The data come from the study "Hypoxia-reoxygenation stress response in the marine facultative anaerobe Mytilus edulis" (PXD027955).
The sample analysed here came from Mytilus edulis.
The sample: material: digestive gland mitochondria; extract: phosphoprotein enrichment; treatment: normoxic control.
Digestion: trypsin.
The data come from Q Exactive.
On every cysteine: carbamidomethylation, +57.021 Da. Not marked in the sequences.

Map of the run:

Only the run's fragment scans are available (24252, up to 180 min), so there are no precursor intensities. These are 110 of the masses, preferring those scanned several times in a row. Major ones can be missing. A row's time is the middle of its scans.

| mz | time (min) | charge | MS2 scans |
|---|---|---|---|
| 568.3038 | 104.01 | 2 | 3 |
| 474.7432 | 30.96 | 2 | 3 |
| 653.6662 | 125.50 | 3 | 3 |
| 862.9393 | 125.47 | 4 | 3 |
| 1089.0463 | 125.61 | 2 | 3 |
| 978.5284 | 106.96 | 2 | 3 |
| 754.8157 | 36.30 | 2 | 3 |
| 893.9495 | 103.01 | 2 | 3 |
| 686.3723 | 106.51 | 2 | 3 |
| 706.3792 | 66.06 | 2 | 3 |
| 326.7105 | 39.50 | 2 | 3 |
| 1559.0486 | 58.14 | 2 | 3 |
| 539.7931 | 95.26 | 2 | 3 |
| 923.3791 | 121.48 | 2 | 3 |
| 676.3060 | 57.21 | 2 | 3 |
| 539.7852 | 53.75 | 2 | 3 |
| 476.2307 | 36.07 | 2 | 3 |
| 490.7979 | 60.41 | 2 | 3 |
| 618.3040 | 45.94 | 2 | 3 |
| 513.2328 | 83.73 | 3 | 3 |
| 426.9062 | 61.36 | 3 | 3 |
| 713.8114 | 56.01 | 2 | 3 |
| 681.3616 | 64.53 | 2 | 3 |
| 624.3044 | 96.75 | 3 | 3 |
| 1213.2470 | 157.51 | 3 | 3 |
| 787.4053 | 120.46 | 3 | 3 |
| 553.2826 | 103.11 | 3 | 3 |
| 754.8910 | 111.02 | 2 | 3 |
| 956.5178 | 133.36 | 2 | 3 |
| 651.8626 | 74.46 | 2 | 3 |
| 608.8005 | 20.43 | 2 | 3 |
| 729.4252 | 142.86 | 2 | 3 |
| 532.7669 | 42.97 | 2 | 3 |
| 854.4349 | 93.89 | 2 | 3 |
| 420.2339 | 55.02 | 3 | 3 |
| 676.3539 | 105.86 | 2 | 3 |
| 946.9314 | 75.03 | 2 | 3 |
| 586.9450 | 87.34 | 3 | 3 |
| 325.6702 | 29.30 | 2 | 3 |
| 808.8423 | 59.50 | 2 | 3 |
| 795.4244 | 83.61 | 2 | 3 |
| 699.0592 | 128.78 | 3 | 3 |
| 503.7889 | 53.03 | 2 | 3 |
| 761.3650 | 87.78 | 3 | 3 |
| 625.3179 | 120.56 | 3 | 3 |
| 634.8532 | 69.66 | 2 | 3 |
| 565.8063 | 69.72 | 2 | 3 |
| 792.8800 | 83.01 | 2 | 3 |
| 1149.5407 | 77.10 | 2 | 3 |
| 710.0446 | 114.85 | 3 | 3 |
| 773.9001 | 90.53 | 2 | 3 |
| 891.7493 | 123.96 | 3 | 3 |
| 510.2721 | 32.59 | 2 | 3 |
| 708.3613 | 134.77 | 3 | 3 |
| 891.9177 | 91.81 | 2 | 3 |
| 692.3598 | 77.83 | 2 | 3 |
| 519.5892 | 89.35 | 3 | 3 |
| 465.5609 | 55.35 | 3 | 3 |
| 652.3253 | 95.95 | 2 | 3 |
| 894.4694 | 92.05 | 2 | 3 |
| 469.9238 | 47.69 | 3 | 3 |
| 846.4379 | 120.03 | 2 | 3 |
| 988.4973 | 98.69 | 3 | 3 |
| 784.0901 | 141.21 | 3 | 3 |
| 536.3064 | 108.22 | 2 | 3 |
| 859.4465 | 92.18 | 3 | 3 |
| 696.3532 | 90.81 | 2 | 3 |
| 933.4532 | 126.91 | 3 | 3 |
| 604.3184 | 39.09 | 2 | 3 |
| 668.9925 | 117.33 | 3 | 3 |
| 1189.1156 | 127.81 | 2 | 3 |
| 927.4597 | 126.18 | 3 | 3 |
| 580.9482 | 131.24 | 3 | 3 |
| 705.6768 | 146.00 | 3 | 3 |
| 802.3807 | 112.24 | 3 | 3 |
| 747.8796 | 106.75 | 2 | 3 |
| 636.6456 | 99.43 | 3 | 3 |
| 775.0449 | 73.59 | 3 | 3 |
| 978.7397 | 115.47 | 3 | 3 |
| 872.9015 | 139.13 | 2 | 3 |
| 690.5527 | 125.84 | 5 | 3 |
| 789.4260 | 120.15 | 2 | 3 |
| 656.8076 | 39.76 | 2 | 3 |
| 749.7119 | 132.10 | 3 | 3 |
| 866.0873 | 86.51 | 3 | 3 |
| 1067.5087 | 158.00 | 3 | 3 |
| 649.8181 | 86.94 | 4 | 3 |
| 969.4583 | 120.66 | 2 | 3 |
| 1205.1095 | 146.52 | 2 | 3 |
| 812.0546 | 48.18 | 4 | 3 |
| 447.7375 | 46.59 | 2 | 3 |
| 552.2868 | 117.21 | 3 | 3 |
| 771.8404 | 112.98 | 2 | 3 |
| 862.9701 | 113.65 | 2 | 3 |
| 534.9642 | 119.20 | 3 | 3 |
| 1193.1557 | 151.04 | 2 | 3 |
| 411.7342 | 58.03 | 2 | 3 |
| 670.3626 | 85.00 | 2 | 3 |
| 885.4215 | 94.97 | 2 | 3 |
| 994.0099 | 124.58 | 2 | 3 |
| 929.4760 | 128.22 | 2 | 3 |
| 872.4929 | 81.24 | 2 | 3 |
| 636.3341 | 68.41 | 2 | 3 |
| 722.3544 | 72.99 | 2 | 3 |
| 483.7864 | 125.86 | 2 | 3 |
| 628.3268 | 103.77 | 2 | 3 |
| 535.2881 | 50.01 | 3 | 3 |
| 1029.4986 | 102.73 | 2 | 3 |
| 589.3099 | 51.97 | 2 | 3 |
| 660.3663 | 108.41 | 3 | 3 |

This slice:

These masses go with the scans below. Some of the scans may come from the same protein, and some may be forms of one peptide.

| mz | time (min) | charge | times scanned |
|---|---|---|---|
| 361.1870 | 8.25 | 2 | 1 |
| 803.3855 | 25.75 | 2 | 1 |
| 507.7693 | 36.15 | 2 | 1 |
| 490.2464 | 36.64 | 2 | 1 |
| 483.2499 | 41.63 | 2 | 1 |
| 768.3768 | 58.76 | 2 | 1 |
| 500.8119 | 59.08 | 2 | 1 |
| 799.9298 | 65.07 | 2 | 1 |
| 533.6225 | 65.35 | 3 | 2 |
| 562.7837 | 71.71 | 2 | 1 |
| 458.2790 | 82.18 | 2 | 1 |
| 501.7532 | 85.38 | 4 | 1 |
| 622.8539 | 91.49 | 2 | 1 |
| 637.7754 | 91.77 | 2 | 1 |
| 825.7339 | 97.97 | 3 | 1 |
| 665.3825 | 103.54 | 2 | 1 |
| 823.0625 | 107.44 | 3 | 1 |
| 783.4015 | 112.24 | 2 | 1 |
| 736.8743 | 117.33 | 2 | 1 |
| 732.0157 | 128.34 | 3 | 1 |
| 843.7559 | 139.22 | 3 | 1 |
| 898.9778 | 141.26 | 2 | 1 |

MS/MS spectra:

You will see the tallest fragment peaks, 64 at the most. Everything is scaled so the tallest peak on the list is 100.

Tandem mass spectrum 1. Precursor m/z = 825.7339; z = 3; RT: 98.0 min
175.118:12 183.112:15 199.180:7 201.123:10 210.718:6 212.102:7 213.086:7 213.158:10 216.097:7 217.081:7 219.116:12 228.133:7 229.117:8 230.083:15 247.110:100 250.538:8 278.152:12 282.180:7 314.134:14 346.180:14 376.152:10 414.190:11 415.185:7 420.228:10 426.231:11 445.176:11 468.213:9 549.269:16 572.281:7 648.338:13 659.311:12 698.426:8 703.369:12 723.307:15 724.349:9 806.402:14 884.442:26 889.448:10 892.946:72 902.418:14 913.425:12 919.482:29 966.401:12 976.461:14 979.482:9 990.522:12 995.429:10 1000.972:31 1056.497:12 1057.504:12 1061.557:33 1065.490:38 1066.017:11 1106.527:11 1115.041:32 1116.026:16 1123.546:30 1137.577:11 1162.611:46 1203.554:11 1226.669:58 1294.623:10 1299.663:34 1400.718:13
Peptide: VM(ox)VESEPTDATHTAALSAVEAAMK
Estimated confidence: 0.90
Next best: none
Peak annotations: 183.112 -> b2-CH4SO | 201.123 -> internal LS | 217.081 -> internal ES | 219.116 -> a2 | 229.117 -> internal VE | 247.110 -> b2 | 278.152 -> y2 | 282.180 -> b3-CH4SO | 314.134 -> internal SEP | 346.180 -> b3 | 376.152 -> internal M(ox)VE | 420.228 -> y4 | 549.269 -> y5 | 648.338 -> y6 | 724.349 -> b7-CH4SO | 806.402 -> y8 | 884.442 -> y18-NH3++ | 892.946 -> y18++ | 919.482 -> y9 | 990.522 -> y10 | 1000.972 -> y20++ | 1056.497 -> y21-H2O++ | 1061.557 -> y11 | 1065.490 -> y21++ | 1106.527 -> y22-NH3++ | 1115.041 -> y22++ | 1162.611 -> y12 | 1299.663 -> y13 | 1400.718 -> y14

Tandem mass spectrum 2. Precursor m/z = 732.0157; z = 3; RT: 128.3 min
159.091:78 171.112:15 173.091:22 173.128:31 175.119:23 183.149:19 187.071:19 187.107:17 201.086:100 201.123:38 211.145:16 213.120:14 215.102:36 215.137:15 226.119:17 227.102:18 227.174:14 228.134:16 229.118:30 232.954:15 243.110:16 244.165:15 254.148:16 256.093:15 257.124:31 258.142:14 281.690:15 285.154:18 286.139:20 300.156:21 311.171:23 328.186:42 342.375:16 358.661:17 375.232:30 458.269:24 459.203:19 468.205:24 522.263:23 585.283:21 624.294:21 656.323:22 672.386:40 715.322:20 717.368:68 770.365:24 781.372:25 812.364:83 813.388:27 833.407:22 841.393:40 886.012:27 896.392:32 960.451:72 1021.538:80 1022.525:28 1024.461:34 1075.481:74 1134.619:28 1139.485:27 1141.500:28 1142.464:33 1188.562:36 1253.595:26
Peptide: AEVADVANAVIDGADCVM(ox)LSR selected as M+2
Estimated confidence: 0.99
Next best: none
Peak annotations: 173.091 -> a2 | 175.119 -> y1 | 201.086 -> b2 | 257.124 -> internal ANA | 285.154 -> internal VAN | 286.139 -> internal VAD | 300.156 -> b3 | 311.171 -> y5++ | 328.186 -> internal VID | 375.232 -> y3 | 458.269 -> y4-CH4SO | 468.205 -> b5-H2O | 522.263 -> y4 | 585.283 -> b6 | 656.323 -> b7 | 717.368 -> y6-CH4SO | 770.365 -> b8 | 781.372 -> y6 | 841.393 -> b9 | 896.392 -> y7 | 960.451 -> y9-CH4SO | 1024.461 -> y9 | 1075.481 -> y10-CH4SO | 1139.485 -> y10 | 1188.562 -> y11-CH4SO

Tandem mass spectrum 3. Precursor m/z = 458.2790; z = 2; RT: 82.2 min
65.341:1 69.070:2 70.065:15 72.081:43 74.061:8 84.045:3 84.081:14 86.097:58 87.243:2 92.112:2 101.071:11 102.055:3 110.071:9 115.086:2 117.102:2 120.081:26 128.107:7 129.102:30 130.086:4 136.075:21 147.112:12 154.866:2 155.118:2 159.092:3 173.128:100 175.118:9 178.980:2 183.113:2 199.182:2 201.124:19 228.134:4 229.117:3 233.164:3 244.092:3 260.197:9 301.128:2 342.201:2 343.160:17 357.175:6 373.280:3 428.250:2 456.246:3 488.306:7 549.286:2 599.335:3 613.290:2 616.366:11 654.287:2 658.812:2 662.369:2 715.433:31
Peptide: ISNIDILK
Estimated confidence: 0.80
Next best: none
Peak annotations: 84.081 -> imm. K-NH3 | 86.097 -> imm. L/I | 129.102 -> y1-H2O | 130.086 -> y1-NH3 | 147.112 -> y1 | 173.128 -> a2 | 183.113 -> b2-H2O | 201.124 -> b2 | 228.134 -> internal NI | 229.117 -> internal ID | 260.197 -> y2 | 342.201 -> internal IDI | 343.160 -> internal NID | 373.280 -> y3 | 428.250 -> b4 | 456.246 -> internal NIDI | 488.306 -> y4 | 715.433 -> y6

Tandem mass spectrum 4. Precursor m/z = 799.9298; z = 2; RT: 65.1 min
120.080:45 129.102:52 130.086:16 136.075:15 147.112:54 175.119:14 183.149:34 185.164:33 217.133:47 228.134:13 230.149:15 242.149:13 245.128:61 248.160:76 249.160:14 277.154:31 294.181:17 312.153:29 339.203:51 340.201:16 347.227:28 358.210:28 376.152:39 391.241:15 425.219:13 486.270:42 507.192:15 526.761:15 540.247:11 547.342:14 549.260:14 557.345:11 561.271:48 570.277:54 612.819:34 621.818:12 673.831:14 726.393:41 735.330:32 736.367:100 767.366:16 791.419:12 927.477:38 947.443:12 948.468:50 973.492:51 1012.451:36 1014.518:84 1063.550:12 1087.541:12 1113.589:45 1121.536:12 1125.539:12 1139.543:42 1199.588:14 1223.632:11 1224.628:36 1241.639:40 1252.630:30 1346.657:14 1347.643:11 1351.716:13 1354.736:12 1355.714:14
Peptide: FPIQVSHNESLVTK
Estimated confidence: 0.99
Next best: none
Peak annotations: 120.080 -> imm. F | 129.102 -> y1-H2O | 130.086 -> y1-NH3 | 147.112 -> y1 | 217.133 -> a2 | 228.134 -> internal QV | 230.149 -> y2-H2O | 242.149 -> internal IQ | 245.128 -> b2 | 248.160 -> y2 | 339.203 -> internal PIQ | 340.201 -> b3-H2O | 347.227 -> y3 | 358.210 -> b3 | 486.270 -> b4 | 526.761 -> b9++ | 547.342 -> y5 | 561.271 -> b10-H2O++ | 570.277 -> b10++ | 612.819 -> y11-NH3++ | 726.393 -> y13++ | 791.419 -> precursor-NH3++ | 927.477 -> y8 | 1014.518 -> y9 | 1113.589 -> y10 | 1121.536 -> b10-H2O | 1139.543 -> b10 | 1223.632 -> y11-H2O | 1224.628 -> y11-NH3 | 1241.639 -> y11 | 1252.630 -> b11 | 1354.736 -> y12

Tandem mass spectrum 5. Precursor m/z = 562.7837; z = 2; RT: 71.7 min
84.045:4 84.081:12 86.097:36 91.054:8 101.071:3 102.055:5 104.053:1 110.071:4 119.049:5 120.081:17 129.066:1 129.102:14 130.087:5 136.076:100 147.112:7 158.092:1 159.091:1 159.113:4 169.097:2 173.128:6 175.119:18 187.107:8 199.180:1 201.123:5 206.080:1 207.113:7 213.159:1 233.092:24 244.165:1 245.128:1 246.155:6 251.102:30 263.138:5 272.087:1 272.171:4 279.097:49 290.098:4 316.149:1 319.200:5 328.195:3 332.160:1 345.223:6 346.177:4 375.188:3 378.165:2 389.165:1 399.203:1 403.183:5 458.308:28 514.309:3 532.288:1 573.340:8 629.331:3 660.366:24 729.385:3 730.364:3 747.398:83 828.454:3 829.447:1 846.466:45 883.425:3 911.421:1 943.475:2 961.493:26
Peptide: YDVKDIESR
Estimated confidence: 0.55
Next best: none
Peak annotations: 84.045 -> imm. E-H2O | 84.081 -> imm. K-NH3 | 86.097 -> imm. L/I | 102.055 -> imm. E | 136.076 -> imm. Y | 158.092 -> y1-NH3 | 175.119 -> y1 | 251.102 -> a2 | 279.097 -> b2 | 378.165 -> b3 | 729.385 -> y6-H2O | 747.398 -> y6 | 828.454 -> y7-H2O | 829.447 -> y7-NH3 | 846.466 -> y7 | 943.475 -> y8-H2O | 961.493 -> y8

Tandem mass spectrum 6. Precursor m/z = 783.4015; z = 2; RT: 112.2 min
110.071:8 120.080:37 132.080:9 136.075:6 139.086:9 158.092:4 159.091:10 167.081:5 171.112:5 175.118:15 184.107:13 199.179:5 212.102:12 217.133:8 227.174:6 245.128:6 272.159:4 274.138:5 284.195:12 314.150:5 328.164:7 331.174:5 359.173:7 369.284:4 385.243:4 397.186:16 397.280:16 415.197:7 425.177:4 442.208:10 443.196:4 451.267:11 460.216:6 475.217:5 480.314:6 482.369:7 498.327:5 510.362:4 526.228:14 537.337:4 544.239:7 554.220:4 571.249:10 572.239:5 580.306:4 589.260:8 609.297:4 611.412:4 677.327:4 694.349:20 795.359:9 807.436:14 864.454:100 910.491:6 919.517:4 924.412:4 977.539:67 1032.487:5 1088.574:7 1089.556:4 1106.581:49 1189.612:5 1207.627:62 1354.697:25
Peptide: none found

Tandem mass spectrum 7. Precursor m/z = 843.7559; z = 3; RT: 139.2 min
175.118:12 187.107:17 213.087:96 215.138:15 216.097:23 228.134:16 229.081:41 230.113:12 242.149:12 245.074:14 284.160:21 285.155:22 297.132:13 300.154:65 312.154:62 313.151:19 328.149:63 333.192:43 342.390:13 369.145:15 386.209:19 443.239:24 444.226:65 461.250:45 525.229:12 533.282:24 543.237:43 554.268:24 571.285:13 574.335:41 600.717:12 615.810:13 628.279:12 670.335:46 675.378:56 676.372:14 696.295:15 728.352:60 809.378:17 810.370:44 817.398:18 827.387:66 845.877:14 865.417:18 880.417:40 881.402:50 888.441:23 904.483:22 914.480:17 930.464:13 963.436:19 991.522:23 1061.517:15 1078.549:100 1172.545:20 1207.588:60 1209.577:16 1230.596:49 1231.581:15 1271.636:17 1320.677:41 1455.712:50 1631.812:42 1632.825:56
Peptide: (ac)-ADVNTGNLAPDVLESSTQTIQWK
Estimated confidence: 0.99
Next best: none
Peak annotations: 213.087 -> internal PD | 215.138 -> internal TI | 216.097 -> internal NT | 228.134 -> internal NL | 229.081 -> b2 | 230.113 -> internal TQ | 242.149 -> internal IQ | 285.155 -> internal GNL | 300.154 -> a3 | 312.154 -> internal PDV | 328.149 -> b3 | 333.192 -> y2 | 443.239 -> y3-H2O | 444.226 -> y3-NH3 | 461.250 -> y3 | 525.229 -> b5-H2O | 543.237 -> b5 | 574.335 -> y4 | 675.378 -> y5 | 696.295 -> b7-H2O | 809.378 -> b8-H2O | 810.370 -> b8-NH3 | 827.387 -> b8 | 880.417 -> b9-H2O | 881.402 -> b9-NH3 | 904.483 -> y7 | 991.522 -> y8 | 1061.517 -> y9-NH3 | 1078.549 -> y9 | 1207.588 -> y10 | 1209.577 -> b12 | 1320.677 -> y11 | 1631.812 -> y14 | 1632.825 -> y14 iso1

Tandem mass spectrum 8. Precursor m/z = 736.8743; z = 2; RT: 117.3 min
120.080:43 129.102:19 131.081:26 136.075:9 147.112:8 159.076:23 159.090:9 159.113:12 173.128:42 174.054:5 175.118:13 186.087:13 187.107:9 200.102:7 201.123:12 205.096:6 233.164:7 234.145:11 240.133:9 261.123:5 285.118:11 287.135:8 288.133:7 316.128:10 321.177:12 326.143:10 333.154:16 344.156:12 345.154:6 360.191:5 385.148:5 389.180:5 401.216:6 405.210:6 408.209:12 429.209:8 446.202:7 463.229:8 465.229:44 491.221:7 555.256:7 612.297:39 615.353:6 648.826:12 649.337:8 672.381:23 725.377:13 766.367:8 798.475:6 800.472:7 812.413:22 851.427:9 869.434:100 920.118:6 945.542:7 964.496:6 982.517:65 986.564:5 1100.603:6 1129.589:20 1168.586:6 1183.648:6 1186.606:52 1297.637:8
Peptide: SAQGFLGSLFGSSSK
Estimated confidence: 0.99
Next best: none
Peak annotations: 120.080 -> imm. F | 129.102 -> y1-H2O | 131.081 -> a2 | 147.112 -> y1 | 159.076 -> b2 | 173.128 -> internal SL-CO | 186.087 -> internal QG | 200.102 -> internal AQ | 201.123 -> internal SL | 205.096 -> internal GF | 234.145 -> y2 | 287.135 -> b3 | 321.177 -> y3 | 326.143 -> b4-H2O | 333.154 -> internal QGF | 344.156 -> b4 | 405.210 -> internal FLGS | 408.209 -> y4 | 463.229 -> a5 | 465.229 -> y5 | 491.221 -> b5 | 612.297 -> y6 | 648.826 -> y13-H2O++ | 725.377 -> y7 | 812.413 -> y8 | 851.427 -> y9-H2O | 869.434 -> y9 | 982.517 -> y10 | 1129.589 -> y11 | 1168.586 -> y12-H2O | 1186.606 -> y12 | 1297.637 -> y13-NH3

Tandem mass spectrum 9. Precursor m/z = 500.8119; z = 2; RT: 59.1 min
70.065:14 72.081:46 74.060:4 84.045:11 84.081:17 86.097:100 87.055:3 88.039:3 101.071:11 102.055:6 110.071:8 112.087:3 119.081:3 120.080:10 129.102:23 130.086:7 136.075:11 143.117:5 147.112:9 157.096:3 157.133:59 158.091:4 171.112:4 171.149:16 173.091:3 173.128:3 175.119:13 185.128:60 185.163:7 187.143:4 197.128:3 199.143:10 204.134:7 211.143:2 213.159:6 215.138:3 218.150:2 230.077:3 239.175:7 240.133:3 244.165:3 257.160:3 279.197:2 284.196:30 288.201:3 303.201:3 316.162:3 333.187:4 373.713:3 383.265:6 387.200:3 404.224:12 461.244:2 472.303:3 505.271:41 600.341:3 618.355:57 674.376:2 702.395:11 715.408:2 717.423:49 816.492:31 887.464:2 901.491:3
Peptide: AIVVITATGR
Estimated confidence: 0.99
Next best: none
Peak annotations: 72.081 -> imm. V | 74.060 -> imm. T | 86.097 -> imm. L/I | 112.087 -> imm. R-NH3 | 157.133 -> a2 | 158.091 -> y1-NH3 | 171.149 -> internal VV-CO | 173.091 -> internal TA | 175.119 -> y1 | 185.128 -> b2 | 185.163 -> internal IV-CO | 187.143 -> internal IT-CO | 197.128 -> internal IT-H2O | 199.143 -> internal VV | 213.159 -> internal IV | 215.138 -> internal IT | 284.196 -> b3 | 316.162 -> y3-NH3 | 333.187 -> y3 | 383.265 -> b4 | 387.200 -> y4-NH3 | 404.224 -> y4 | 505.271 -> y5 | 600.341 -> y6-H2O | 618.355 -> y6 | 717.423 -> y7 | 816.492 -> y8

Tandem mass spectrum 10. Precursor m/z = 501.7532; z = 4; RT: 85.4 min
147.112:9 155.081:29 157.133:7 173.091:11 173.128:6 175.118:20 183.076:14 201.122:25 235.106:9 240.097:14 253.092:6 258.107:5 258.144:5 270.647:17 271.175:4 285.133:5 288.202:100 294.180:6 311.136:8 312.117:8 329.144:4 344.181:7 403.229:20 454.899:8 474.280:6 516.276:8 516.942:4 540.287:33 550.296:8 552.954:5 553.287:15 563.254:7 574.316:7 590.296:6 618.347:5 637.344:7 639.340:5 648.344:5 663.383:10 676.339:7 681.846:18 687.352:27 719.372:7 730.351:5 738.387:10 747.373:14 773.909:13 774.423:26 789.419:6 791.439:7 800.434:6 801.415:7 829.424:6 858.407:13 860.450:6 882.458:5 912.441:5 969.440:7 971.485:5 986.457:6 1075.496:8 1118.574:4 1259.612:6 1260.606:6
Peptide: EAEQALYRDQLFHDLR
Estimated confidence: 0.99
Next best: none
Peak annotations: 173.091 -> a2 | 175.118 -> y1 | 183.076 -> b2-H2O | 240.097 -> internal EQ-H2O | 253.092 -> internal HD | 258.107 -> internal EQ | 270.647 -> y4++ | 271.175 -> y2-NH3 | 285.133 -> internal FH | 288.202 -> y2 | 311.136 -> internal AEQ-H2O | 312.117 -> b3-H2O | 329.144 -> internal AEQ | 344.181 -> y5++ | 403.229 -> y3 | 454.899 -> y10+++ | 516.276 -> y12+++ | 540.287 -> y4 | 563.254 -> internal YRDQ | 681.846 -> y10++ | 687.352 -> y5 | 738.387 -> y11++ | 773.909 -> y12++ | 800.434 -> y6 | 829.424 -> y13-NH3++

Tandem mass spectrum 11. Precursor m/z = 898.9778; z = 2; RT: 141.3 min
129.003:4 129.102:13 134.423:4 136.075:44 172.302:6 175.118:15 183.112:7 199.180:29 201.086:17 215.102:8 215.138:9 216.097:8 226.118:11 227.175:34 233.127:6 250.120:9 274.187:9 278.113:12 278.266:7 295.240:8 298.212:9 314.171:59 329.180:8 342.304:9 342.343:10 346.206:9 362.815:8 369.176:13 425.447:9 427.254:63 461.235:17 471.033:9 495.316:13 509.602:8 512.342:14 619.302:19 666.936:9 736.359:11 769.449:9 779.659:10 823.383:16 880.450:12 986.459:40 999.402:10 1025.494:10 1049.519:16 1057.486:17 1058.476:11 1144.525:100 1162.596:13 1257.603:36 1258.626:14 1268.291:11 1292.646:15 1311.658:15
Peptide: ILAELISAYSQFDQAK
Estimated confidence: 0.99
Next best: none
Peak annotations: 129.102 -> y1-H2O | 136.075 -> imm. Y | 199.180 -> a2 | 201.086 -> internal AE | 216.097 -> internal SQ | 227.175 -> b2 | 298.212 -> b3 | 314.171 -> internal LAE | 329.180 -> y3-NH3 | 346.206 -> y3 | 427.254 -> b4 | 461.235 -> y4 | 736.359 -> y6 | 823.383 -> y7 | 986.459 -> y8 | 1057.486 -> y9 | 1144.525 -> y10 | 1257.603 -> y11

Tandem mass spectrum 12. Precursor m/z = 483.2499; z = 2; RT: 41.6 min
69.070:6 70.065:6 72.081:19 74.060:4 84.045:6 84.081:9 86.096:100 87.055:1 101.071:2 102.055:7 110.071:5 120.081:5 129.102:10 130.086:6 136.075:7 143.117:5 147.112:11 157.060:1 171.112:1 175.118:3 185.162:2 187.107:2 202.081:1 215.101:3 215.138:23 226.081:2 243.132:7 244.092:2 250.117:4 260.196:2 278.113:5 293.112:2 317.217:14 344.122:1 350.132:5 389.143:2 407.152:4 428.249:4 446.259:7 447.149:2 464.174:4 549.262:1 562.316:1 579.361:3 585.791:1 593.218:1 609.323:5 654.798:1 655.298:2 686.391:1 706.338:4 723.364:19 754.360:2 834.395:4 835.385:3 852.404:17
Peptide: IENYEGIK
Estimated confidence: 0.99
Next best: none
Peak annotations: 84.045 -> imm. E-H2O | 84.081 -> imm. K-NH3 | 86.096 -> imm. L/I | 87.055 -> imm. N | 102.055 -> imm. E | 129.102 -> y1-H2O | 130.086 -> y1-NH3 | 136.075 -> imm. Y | 143.117 -> internal GI-CO | 147.112 -> y1 | 171.112 -> internal GI | 215.138 -> a2 | 226.081 -> internal EN-H2O | 243.132 -> b2 | 244.092 -> internal EN | 250.117 -> internal NY-CO | 260.196 -> y2 | 278.113 -> internal NY | 293.112 -> internal YE | 317.217 -> y3 | 350.132 -> internal YEG | 389.143 -> internal ENY-H2O | 407.152 -> internal ENY | 428.249 -> y4-H2O | 446.259 -> y4 | 464.174 -> internal NYEG | 609.323 -> y5 | 706.338 -> y6-NH3 | 723.364 -> y6 | 834.395 -> y7-H2O | 835.385 -> y7-NH3 | 852.404 -> y7

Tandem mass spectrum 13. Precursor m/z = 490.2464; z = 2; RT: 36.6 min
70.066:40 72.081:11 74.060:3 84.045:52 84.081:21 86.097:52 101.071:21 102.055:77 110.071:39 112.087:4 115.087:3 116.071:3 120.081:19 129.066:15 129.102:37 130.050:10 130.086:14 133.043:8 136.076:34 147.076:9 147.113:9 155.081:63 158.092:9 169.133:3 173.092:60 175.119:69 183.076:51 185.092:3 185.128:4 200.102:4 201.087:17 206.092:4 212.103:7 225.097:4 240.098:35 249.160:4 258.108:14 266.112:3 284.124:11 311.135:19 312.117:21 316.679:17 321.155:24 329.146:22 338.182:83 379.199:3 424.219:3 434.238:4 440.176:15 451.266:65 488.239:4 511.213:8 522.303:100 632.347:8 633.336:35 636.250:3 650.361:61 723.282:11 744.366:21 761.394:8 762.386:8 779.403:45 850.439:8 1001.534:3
Peptide: EAEQALYR
Estimated confidence: 0.99
Next best: none
Peak annotations: 84.045 -> imm. E-H2O | 86.097 -> imm. L/I | 101.071 -> imm. Q | 102.055 -> a1 | 112.087 -> imm. R-NH3 | 136.076 -> imm. Y | 158.092 -> y1-NH3 | 173.092 -> a2 | 175.119 -> y1 | 183.076 -> b2-H2O | 185.128 -> internal AL | 200.102 -> internal QA | 201.087 -> b2 | 240.098 -> internal EQ-H2O | 258.108 -> internal EQ | 311.135 -> internal AEQ-H2O | 312.117 -> b3-H2O | 321.155 -> y2-NH3 | 329.146 -> internal AEQ | 338.182 -> y2 | 434.238 -> y3-NH3 | 440.176 -> b4-H2O | 451.266 -> y3 | 511.213 -> b5-H2O | 522.303 -> y4 | 633.336 -> y5-NH3 | 650.361 -> y5 | 761.394 -> y6-H2O | 779.403 -> y6 | 850.439 -> y7

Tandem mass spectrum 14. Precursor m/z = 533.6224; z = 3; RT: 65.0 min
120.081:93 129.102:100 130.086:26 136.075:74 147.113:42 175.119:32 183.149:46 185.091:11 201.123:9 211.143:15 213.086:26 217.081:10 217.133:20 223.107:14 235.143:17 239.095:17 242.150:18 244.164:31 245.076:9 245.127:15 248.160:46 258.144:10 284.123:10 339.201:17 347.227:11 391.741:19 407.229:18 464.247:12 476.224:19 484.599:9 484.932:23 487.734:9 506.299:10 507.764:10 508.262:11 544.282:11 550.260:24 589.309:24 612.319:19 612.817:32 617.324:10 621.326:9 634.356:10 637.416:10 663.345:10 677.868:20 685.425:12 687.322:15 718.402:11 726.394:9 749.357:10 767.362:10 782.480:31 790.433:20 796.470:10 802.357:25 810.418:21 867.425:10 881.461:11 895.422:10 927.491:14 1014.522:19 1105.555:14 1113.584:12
Same neutral mass as scan 4, at another charge and at about the same time. Shared peaks include that scan's b2, y1, y2, y3, y8, y9, y10 and y13++.
Peptide: FPIQVSHNESLVTK
Estimated confidence: 0.99
Next best: none
Peak annotations: 120.081 -> imm. F | 129.102 -> y1-H2O | 130.086 -> y1-NH3 | 147.113 -> y1 | 217.133 -> a2 | 245.127 -> b2 | 248.160 -> y2 | 339.201 -> internal PIQ | 347.227 -> y3 | 464.247 -> y8++ | 484.599 -> y13+++ | 507.764 -> y9++ | 508.262 -> y9++ iso1 | 612.319 -> y11-H2O++ | 612.817 -> y11-NH3++ | 621.326 -> y11++ | 677.868 -> y12++ | 726.394 -> y13++ | 790.433 -> y7 | 927.491 -> y8 | 1014.522 -> y9 | 1113.584 -> y10

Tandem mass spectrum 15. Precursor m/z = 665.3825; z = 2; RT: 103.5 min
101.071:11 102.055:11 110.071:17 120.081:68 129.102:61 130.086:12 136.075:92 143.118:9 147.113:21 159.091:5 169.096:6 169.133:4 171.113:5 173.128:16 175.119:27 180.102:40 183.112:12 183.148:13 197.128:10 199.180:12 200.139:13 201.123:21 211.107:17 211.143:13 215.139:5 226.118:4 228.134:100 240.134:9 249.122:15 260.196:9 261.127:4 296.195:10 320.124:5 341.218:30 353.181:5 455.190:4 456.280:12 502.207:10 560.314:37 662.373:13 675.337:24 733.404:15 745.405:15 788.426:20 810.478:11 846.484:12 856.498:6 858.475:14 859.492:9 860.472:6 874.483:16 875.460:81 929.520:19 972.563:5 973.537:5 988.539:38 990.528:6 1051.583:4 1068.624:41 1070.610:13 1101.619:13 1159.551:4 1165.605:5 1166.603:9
Peptide: not identified

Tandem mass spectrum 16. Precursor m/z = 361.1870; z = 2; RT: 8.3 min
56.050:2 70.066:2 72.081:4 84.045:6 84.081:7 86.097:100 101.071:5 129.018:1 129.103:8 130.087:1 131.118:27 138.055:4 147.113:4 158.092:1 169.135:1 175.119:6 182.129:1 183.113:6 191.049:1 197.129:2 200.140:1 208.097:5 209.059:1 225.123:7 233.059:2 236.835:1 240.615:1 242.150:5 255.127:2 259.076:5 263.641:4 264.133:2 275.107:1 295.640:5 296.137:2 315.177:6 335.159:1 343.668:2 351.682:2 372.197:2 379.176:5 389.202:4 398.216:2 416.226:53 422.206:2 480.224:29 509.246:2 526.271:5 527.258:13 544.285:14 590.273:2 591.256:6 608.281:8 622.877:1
Peptide: IAGM(ox)ASR
Estimated confidence: 0.70
Next best: none
Peak annotations: 86.097 -> imm. L/I | 158.092 -> y1-NH3 | 175.119 -> y1 | 240.615 -> y4++ | 242.150 -> b3 | 295.640 -> y6-H2O++ | 315.177 -> y3-H2O | 416.226 -> y4-CH4SO | 480.224 -> y4 | 544.285 -> y6-CH4SO | 590.273 -> y6-H2O | 591.256 -> y6-NH3 | 608.281 -> y6

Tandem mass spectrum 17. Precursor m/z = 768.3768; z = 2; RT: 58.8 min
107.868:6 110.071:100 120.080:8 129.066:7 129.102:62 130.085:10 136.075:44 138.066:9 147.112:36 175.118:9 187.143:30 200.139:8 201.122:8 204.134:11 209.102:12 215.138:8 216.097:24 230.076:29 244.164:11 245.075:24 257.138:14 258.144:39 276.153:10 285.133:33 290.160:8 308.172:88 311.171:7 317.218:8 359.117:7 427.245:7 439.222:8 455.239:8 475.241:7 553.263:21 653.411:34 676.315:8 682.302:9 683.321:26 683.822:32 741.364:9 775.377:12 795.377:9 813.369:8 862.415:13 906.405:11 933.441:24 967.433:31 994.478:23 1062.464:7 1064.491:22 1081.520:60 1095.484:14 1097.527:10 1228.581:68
Peptide: VAHFSAQLENYEK
Estimated confidence: 0.99
Next best: none
Peak annotations: 110.071 -> imm. H | 120.080 -> imm. F | 129.102 -> y1-H2O | 130.085 -> y1-NH3 | 136.075 -> imm. Y | 147.112 -> y1 | 209.102 -> internal AH | 257.138 -> internal HF-CO | 258.144 -> y2-H2O | 276.153 -> y2 | 285.133 -> internal HF | 290.160 -> b3-H2O | 308.172 -> b3 | 427.245 -> a4 | 439.222 -> y3 | 455.239 -> b4 | 553.263 -> y4 | 682.302 -> y5 | 683.321 -> y11++ | 683.822 -> y11++ iso1 | 741.364 -> b7 | 795.377 -> y6 | 906.405 -> y7-NH3 | 994.478 -> y8 | 1064.491 -> y9-NH3 | 1081.520 -> y9 | 1097.527 -> b10 | 1228.581 -> y10

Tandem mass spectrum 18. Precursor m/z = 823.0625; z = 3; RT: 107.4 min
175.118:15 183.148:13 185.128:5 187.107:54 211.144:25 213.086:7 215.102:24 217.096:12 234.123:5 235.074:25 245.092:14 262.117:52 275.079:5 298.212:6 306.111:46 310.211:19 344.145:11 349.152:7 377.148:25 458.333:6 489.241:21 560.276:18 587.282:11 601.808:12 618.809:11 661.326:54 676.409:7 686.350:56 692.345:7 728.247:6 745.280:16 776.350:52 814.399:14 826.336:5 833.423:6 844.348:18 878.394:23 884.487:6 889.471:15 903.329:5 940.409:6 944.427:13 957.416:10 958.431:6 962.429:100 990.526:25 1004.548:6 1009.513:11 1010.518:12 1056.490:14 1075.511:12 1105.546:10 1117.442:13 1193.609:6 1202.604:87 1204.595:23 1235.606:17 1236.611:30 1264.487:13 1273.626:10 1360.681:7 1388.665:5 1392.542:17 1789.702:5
Peptide: unidentified

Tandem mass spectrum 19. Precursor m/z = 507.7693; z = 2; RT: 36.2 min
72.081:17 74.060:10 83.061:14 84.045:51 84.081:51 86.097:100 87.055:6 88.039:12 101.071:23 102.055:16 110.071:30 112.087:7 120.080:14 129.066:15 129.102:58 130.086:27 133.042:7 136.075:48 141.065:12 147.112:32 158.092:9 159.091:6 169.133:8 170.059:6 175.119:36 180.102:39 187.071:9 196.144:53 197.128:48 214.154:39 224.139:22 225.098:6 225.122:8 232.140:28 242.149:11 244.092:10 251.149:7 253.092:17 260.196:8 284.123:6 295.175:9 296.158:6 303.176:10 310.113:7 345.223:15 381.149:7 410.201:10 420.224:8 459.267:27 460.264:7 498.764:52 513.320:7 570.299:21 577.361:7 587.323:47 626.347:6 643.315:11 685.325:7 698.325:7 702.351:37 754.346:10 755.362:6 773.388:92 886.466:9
Peptide: QLADQNLGR
Estimated confidence: 0.99
Next best: none
Peak annotations: 84.045 -> imm. Q-NH3 | 86.097 -> imm. L/I | 87.055 -> imm. N | 88.039 -> imm. D | 101.071 -> a1 | 112.087 -> imm. R-NH3 | 158.092 -> y1-NH3 | 175.119 -> y1 | 187.071 -> internal AD | 214.154 -> a2 | 224.139 -> b2-H2O | 225.122 -> b2-NH3 | 232.140 -> y2 | 242.149 -> b2 | 244.092 -> internal DQ | 295.175 -> b3-H2O | 296.158 -> b3-NH3 | 345.223 -> y3 | 410.201 -> b4-H2O | 459.267 -> y4 | 498.764 -> precursor-H2O++ | 570.299 -> y5-NH3 | 587.323 -> y5 | 685.325 -> y6-NH3 | 702.351 -> y6 | 773.388 -> y7 | 886.466 -> y8

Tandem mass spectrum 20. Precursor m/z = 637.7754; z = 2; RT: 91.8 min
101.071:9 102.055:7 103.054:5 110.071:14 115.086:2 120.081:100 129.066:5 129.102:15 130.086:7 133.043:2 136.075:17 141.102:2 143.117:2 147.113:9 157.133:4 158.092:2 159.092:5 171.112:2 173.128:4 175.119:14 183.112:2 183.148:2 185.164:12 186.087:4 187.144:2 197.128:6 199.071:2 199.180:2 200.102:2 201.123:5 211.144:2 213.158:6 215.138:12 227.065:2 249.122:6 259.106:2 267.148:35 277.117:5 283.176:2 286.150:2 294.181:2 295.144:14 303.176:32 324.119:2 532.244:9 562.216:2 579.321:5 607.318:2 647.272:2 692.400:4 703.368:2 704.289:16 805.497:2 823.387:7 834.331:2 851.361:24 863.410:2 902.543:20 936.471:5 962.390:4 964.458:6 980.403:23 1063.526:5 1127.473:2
Peptide: FFEFGDNDQR
Estimated confidence: 0.99
Next best: none
Peak annotations: 101.071 -> imm. Q | 102.055 -> imm. E | 120.081 -> imm. F | 158.092 -> y1-NH3 | 175.119 -> y1 | 249.122 -> internal FE-CO | 259.106 -> internal FE-H2O | 267.148 -> a2 | 277.117 -> internal FE | 286.150 -> y2-NH3 | 295.144 -> b2 | 303.176 -> y2 | 532.244 -> y4 | 647.272 -> y5 | 704.289 -> y6 | 834.331 -> y7-NH3 | 851.361 -> y7 | 962.390 -> y8-H2O | 980.403 -> y8 | 1127.473 -> y9

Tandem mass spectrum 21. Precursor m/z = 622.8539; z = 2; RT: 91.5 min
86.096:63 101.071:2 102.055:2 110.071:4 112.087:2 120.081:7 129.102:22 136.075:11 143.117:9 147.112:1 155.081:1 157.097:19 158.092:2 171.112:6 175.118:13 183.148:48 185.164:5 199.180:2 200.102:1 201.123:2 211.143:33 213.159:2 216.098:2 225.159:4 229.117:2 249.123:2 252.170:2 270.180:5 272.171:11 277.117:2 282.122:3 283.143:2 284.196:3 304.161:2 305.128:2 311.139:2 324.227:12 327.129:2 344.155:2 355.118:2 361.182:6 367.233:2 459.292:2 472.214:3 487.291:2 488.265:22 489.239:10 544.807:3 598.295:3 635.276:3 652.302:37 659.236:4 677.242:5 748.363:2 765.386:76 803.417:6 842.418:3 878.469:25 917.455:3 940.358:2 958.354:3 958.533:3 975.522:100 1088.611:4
Peptide: GVLPILYQGER
Estimated confidence: 0.99
Next best: none
Peak annotations: 86.096 -> imm. L/I | 101.071 -> imm. Q | 102.055 -> imm. E | 112.087 -> imm. R-NH3 | 129.102 -> a2 | 136.075 -> imm. Y | 157.097 -> b2 | 158.092 -> y1-NH3 | 175.118 -> y1 | 183.148 -> internal LP-CO | 185.164 -> internal VL-CO | 211.143 -> internal LP | 213.159 -> internal VL | 252.170 -> b3-H2O | 270.180 -> b3 | 304.161 -> y2 | 324.227 -> internal LPI | 344.155 -> y3-NH3 | 361.182 -> y3 | 367.233 -> b4 | 472.214 -> y4-NH3 | 487.291 -> internal PILY | 488.265 -> y8++ | 489.239 -> y4 | 544.807 -> y9++ | 635.276 -> y5-NH3 | 652.302 -> y5 | 748.363 -> y6-NH3 | 765.386 -> y6 | 878.469 -> y7 | 975.522 -> y8 | 1088.611 -> y9

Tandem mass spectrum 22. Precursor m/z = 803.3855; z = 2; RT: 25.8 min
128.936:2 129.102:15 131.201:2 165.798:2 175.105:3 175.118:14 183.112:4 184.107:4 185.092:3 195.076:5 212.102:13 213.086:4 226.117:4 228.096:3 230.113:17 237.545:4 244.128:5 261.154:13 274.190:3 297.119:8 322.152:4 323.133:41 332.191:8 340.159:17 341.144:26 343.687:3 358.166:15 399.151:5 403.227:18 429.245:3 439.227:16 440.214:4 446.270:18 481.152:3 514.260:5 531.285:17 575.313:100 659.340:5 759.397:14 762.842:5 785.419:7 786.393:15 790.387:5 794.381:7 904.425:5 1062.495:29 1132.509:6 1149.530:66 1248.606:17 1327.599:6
Peptide: QTQVSGTNMQQAANK
Estimated confidence: 0.99
Next best: none
Peak annotations: 129.102 -> y1-H2O | 212.102 -> b2-H2O | 213.086 -> b2-NH3 | 230.113 -> b2 | 244.128 -> y2-NH3 | 261.154 -> y2 | 332.191 -> y3 | 340.159 -> b3-H2O | 341.144 -> b3-NH3 | 358.166 -> b3 | 403.227 -> y4 | 439.227 -> b4-H2O | 440.214 -> b4-NH3 | 514.260 -> y5-NH3 | 531.285 -> y5 | 659.340 -> y6 | 790.387 -> y7 | 794.381 -> precursor-H2O++ | 904.425 -> y8 | 1062.495 -> y10 | 1132.509 -> y11-NH3 | 1149.530 -> y11 | 1248.606 -> y12 | 1327.599 -> b13-H2O

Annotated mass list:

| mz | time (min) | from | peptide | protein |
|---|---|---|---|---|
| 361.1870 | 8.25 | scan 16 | IAGM(ox)ASR (uncertain) | ARHGAP44 (A0A8S3SK59), if the peptide is right |
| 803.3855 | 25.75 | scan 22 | QTQVSGTNMQQAANK | ARHGAP44 (A0A8S3SK59) |
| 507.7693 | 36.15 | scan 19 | QLADQNLGR | ARHGAP44 (A0A8S3SK59) |
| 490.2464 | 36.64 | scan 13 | EAEQALYR | Pyruvate kinase (A0A8S3VRA1) |
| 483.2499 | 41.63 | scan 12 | IENYEGIK | Pyruvate kinase (A0A8S3VRA1) |
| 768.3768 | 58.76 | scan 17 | VAHFSAQLENYEK | NAPA (A0A8S3Q9Q9) |
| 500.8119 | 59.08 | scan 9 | AIVVITATGR | Pyruvate kinase (A0A8S3VRA1) |
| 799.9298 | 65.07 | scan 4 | FPIQVSHNESLVTK | RP-L10Ae (A0A8S3R1D1) |
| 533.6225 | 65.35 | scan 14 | FPIQVSHNESLVTK | RP-L10Ae (A0A8S3R1D1) |
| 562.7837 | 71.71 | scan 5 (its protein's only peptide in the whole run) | YDVKDIESR (uncertain) | CHST1 (A0A8S3SDS7), if the peptide is right (rests on one peptide) |
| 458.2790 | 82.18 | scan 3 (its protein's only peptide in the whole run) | ISNIDILK (uncertain) | Uncharacterized protein (A0A8S3V8U9), if the peptide is right (rests on one peptide) |
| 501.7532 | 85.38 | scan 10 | EAEQALYRDQLFHDLR | Pyruvate kinase (A0A8S3VRA1) |
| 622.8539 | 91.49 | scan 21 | GVLPILYQGER | Pyruvate kinase (A0A8S3VRA1) |
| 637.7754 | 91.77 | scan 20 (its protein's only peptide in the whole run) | FFEFGDNDQR | PUM (A0A8S3S5Q0) (rests on one peptide) |
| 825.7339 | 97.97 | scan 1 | VM(ox)VESEPTDATHTAALSAVEAAMK | Pyruvate kinase (A0A8S3VRA1) |
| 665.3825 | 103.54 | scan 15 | not assigned | - |
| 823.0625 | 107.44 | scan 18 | not assigned | - |
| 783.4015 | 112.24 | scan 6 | not assigned | - |
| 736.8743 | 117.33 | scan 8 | SAQGFLGSLFGSSSK | NAPA (A0A8S3Q9Q9) |
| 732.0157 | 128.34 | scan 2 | AEVADVANAVIDGADCVM(ox)LSR selected as M+2 | Pyruvate kinase (A0A8S3VRA1) |
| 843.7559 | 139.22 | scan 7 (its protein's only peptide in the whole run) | (ac)-ADVNTGNLAPDVLESSTQTIQWK | Dolichyldiphosphatase (A0A8S3QAS3) (rests on one peptide) |
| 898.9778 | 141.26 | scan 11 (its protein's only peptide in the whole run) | ILAELISAYSQFDQAK | Signal recognition particle subunit SRP72 (A0A8S3VH05) (rests on one peptide) |

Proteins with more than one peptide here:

- Scans 1, 2, 9, 10, 12, 13 and 21: 7 peptides of Pyruvate kinase (MEDL_68275, A0A8S3VRA1). These scans cover residues 256-263, 328-348, 369-408, 413-422 and 454-464 of its 548 residues.
- Scans 8 and 17: 2 peptides of NAPA (MEDL_7155, A0A8S3Q9Q9). These scans cover residues 18-32 and 163-175 of its 288 residues.
- Scans 19 and 22: 2 peptides of ARHGAP44 (MEDL_34621, A0A8S3SK59). These scans cover residues 16-24 and 167-181 of its 881 residues. Scan 16 may belong here too.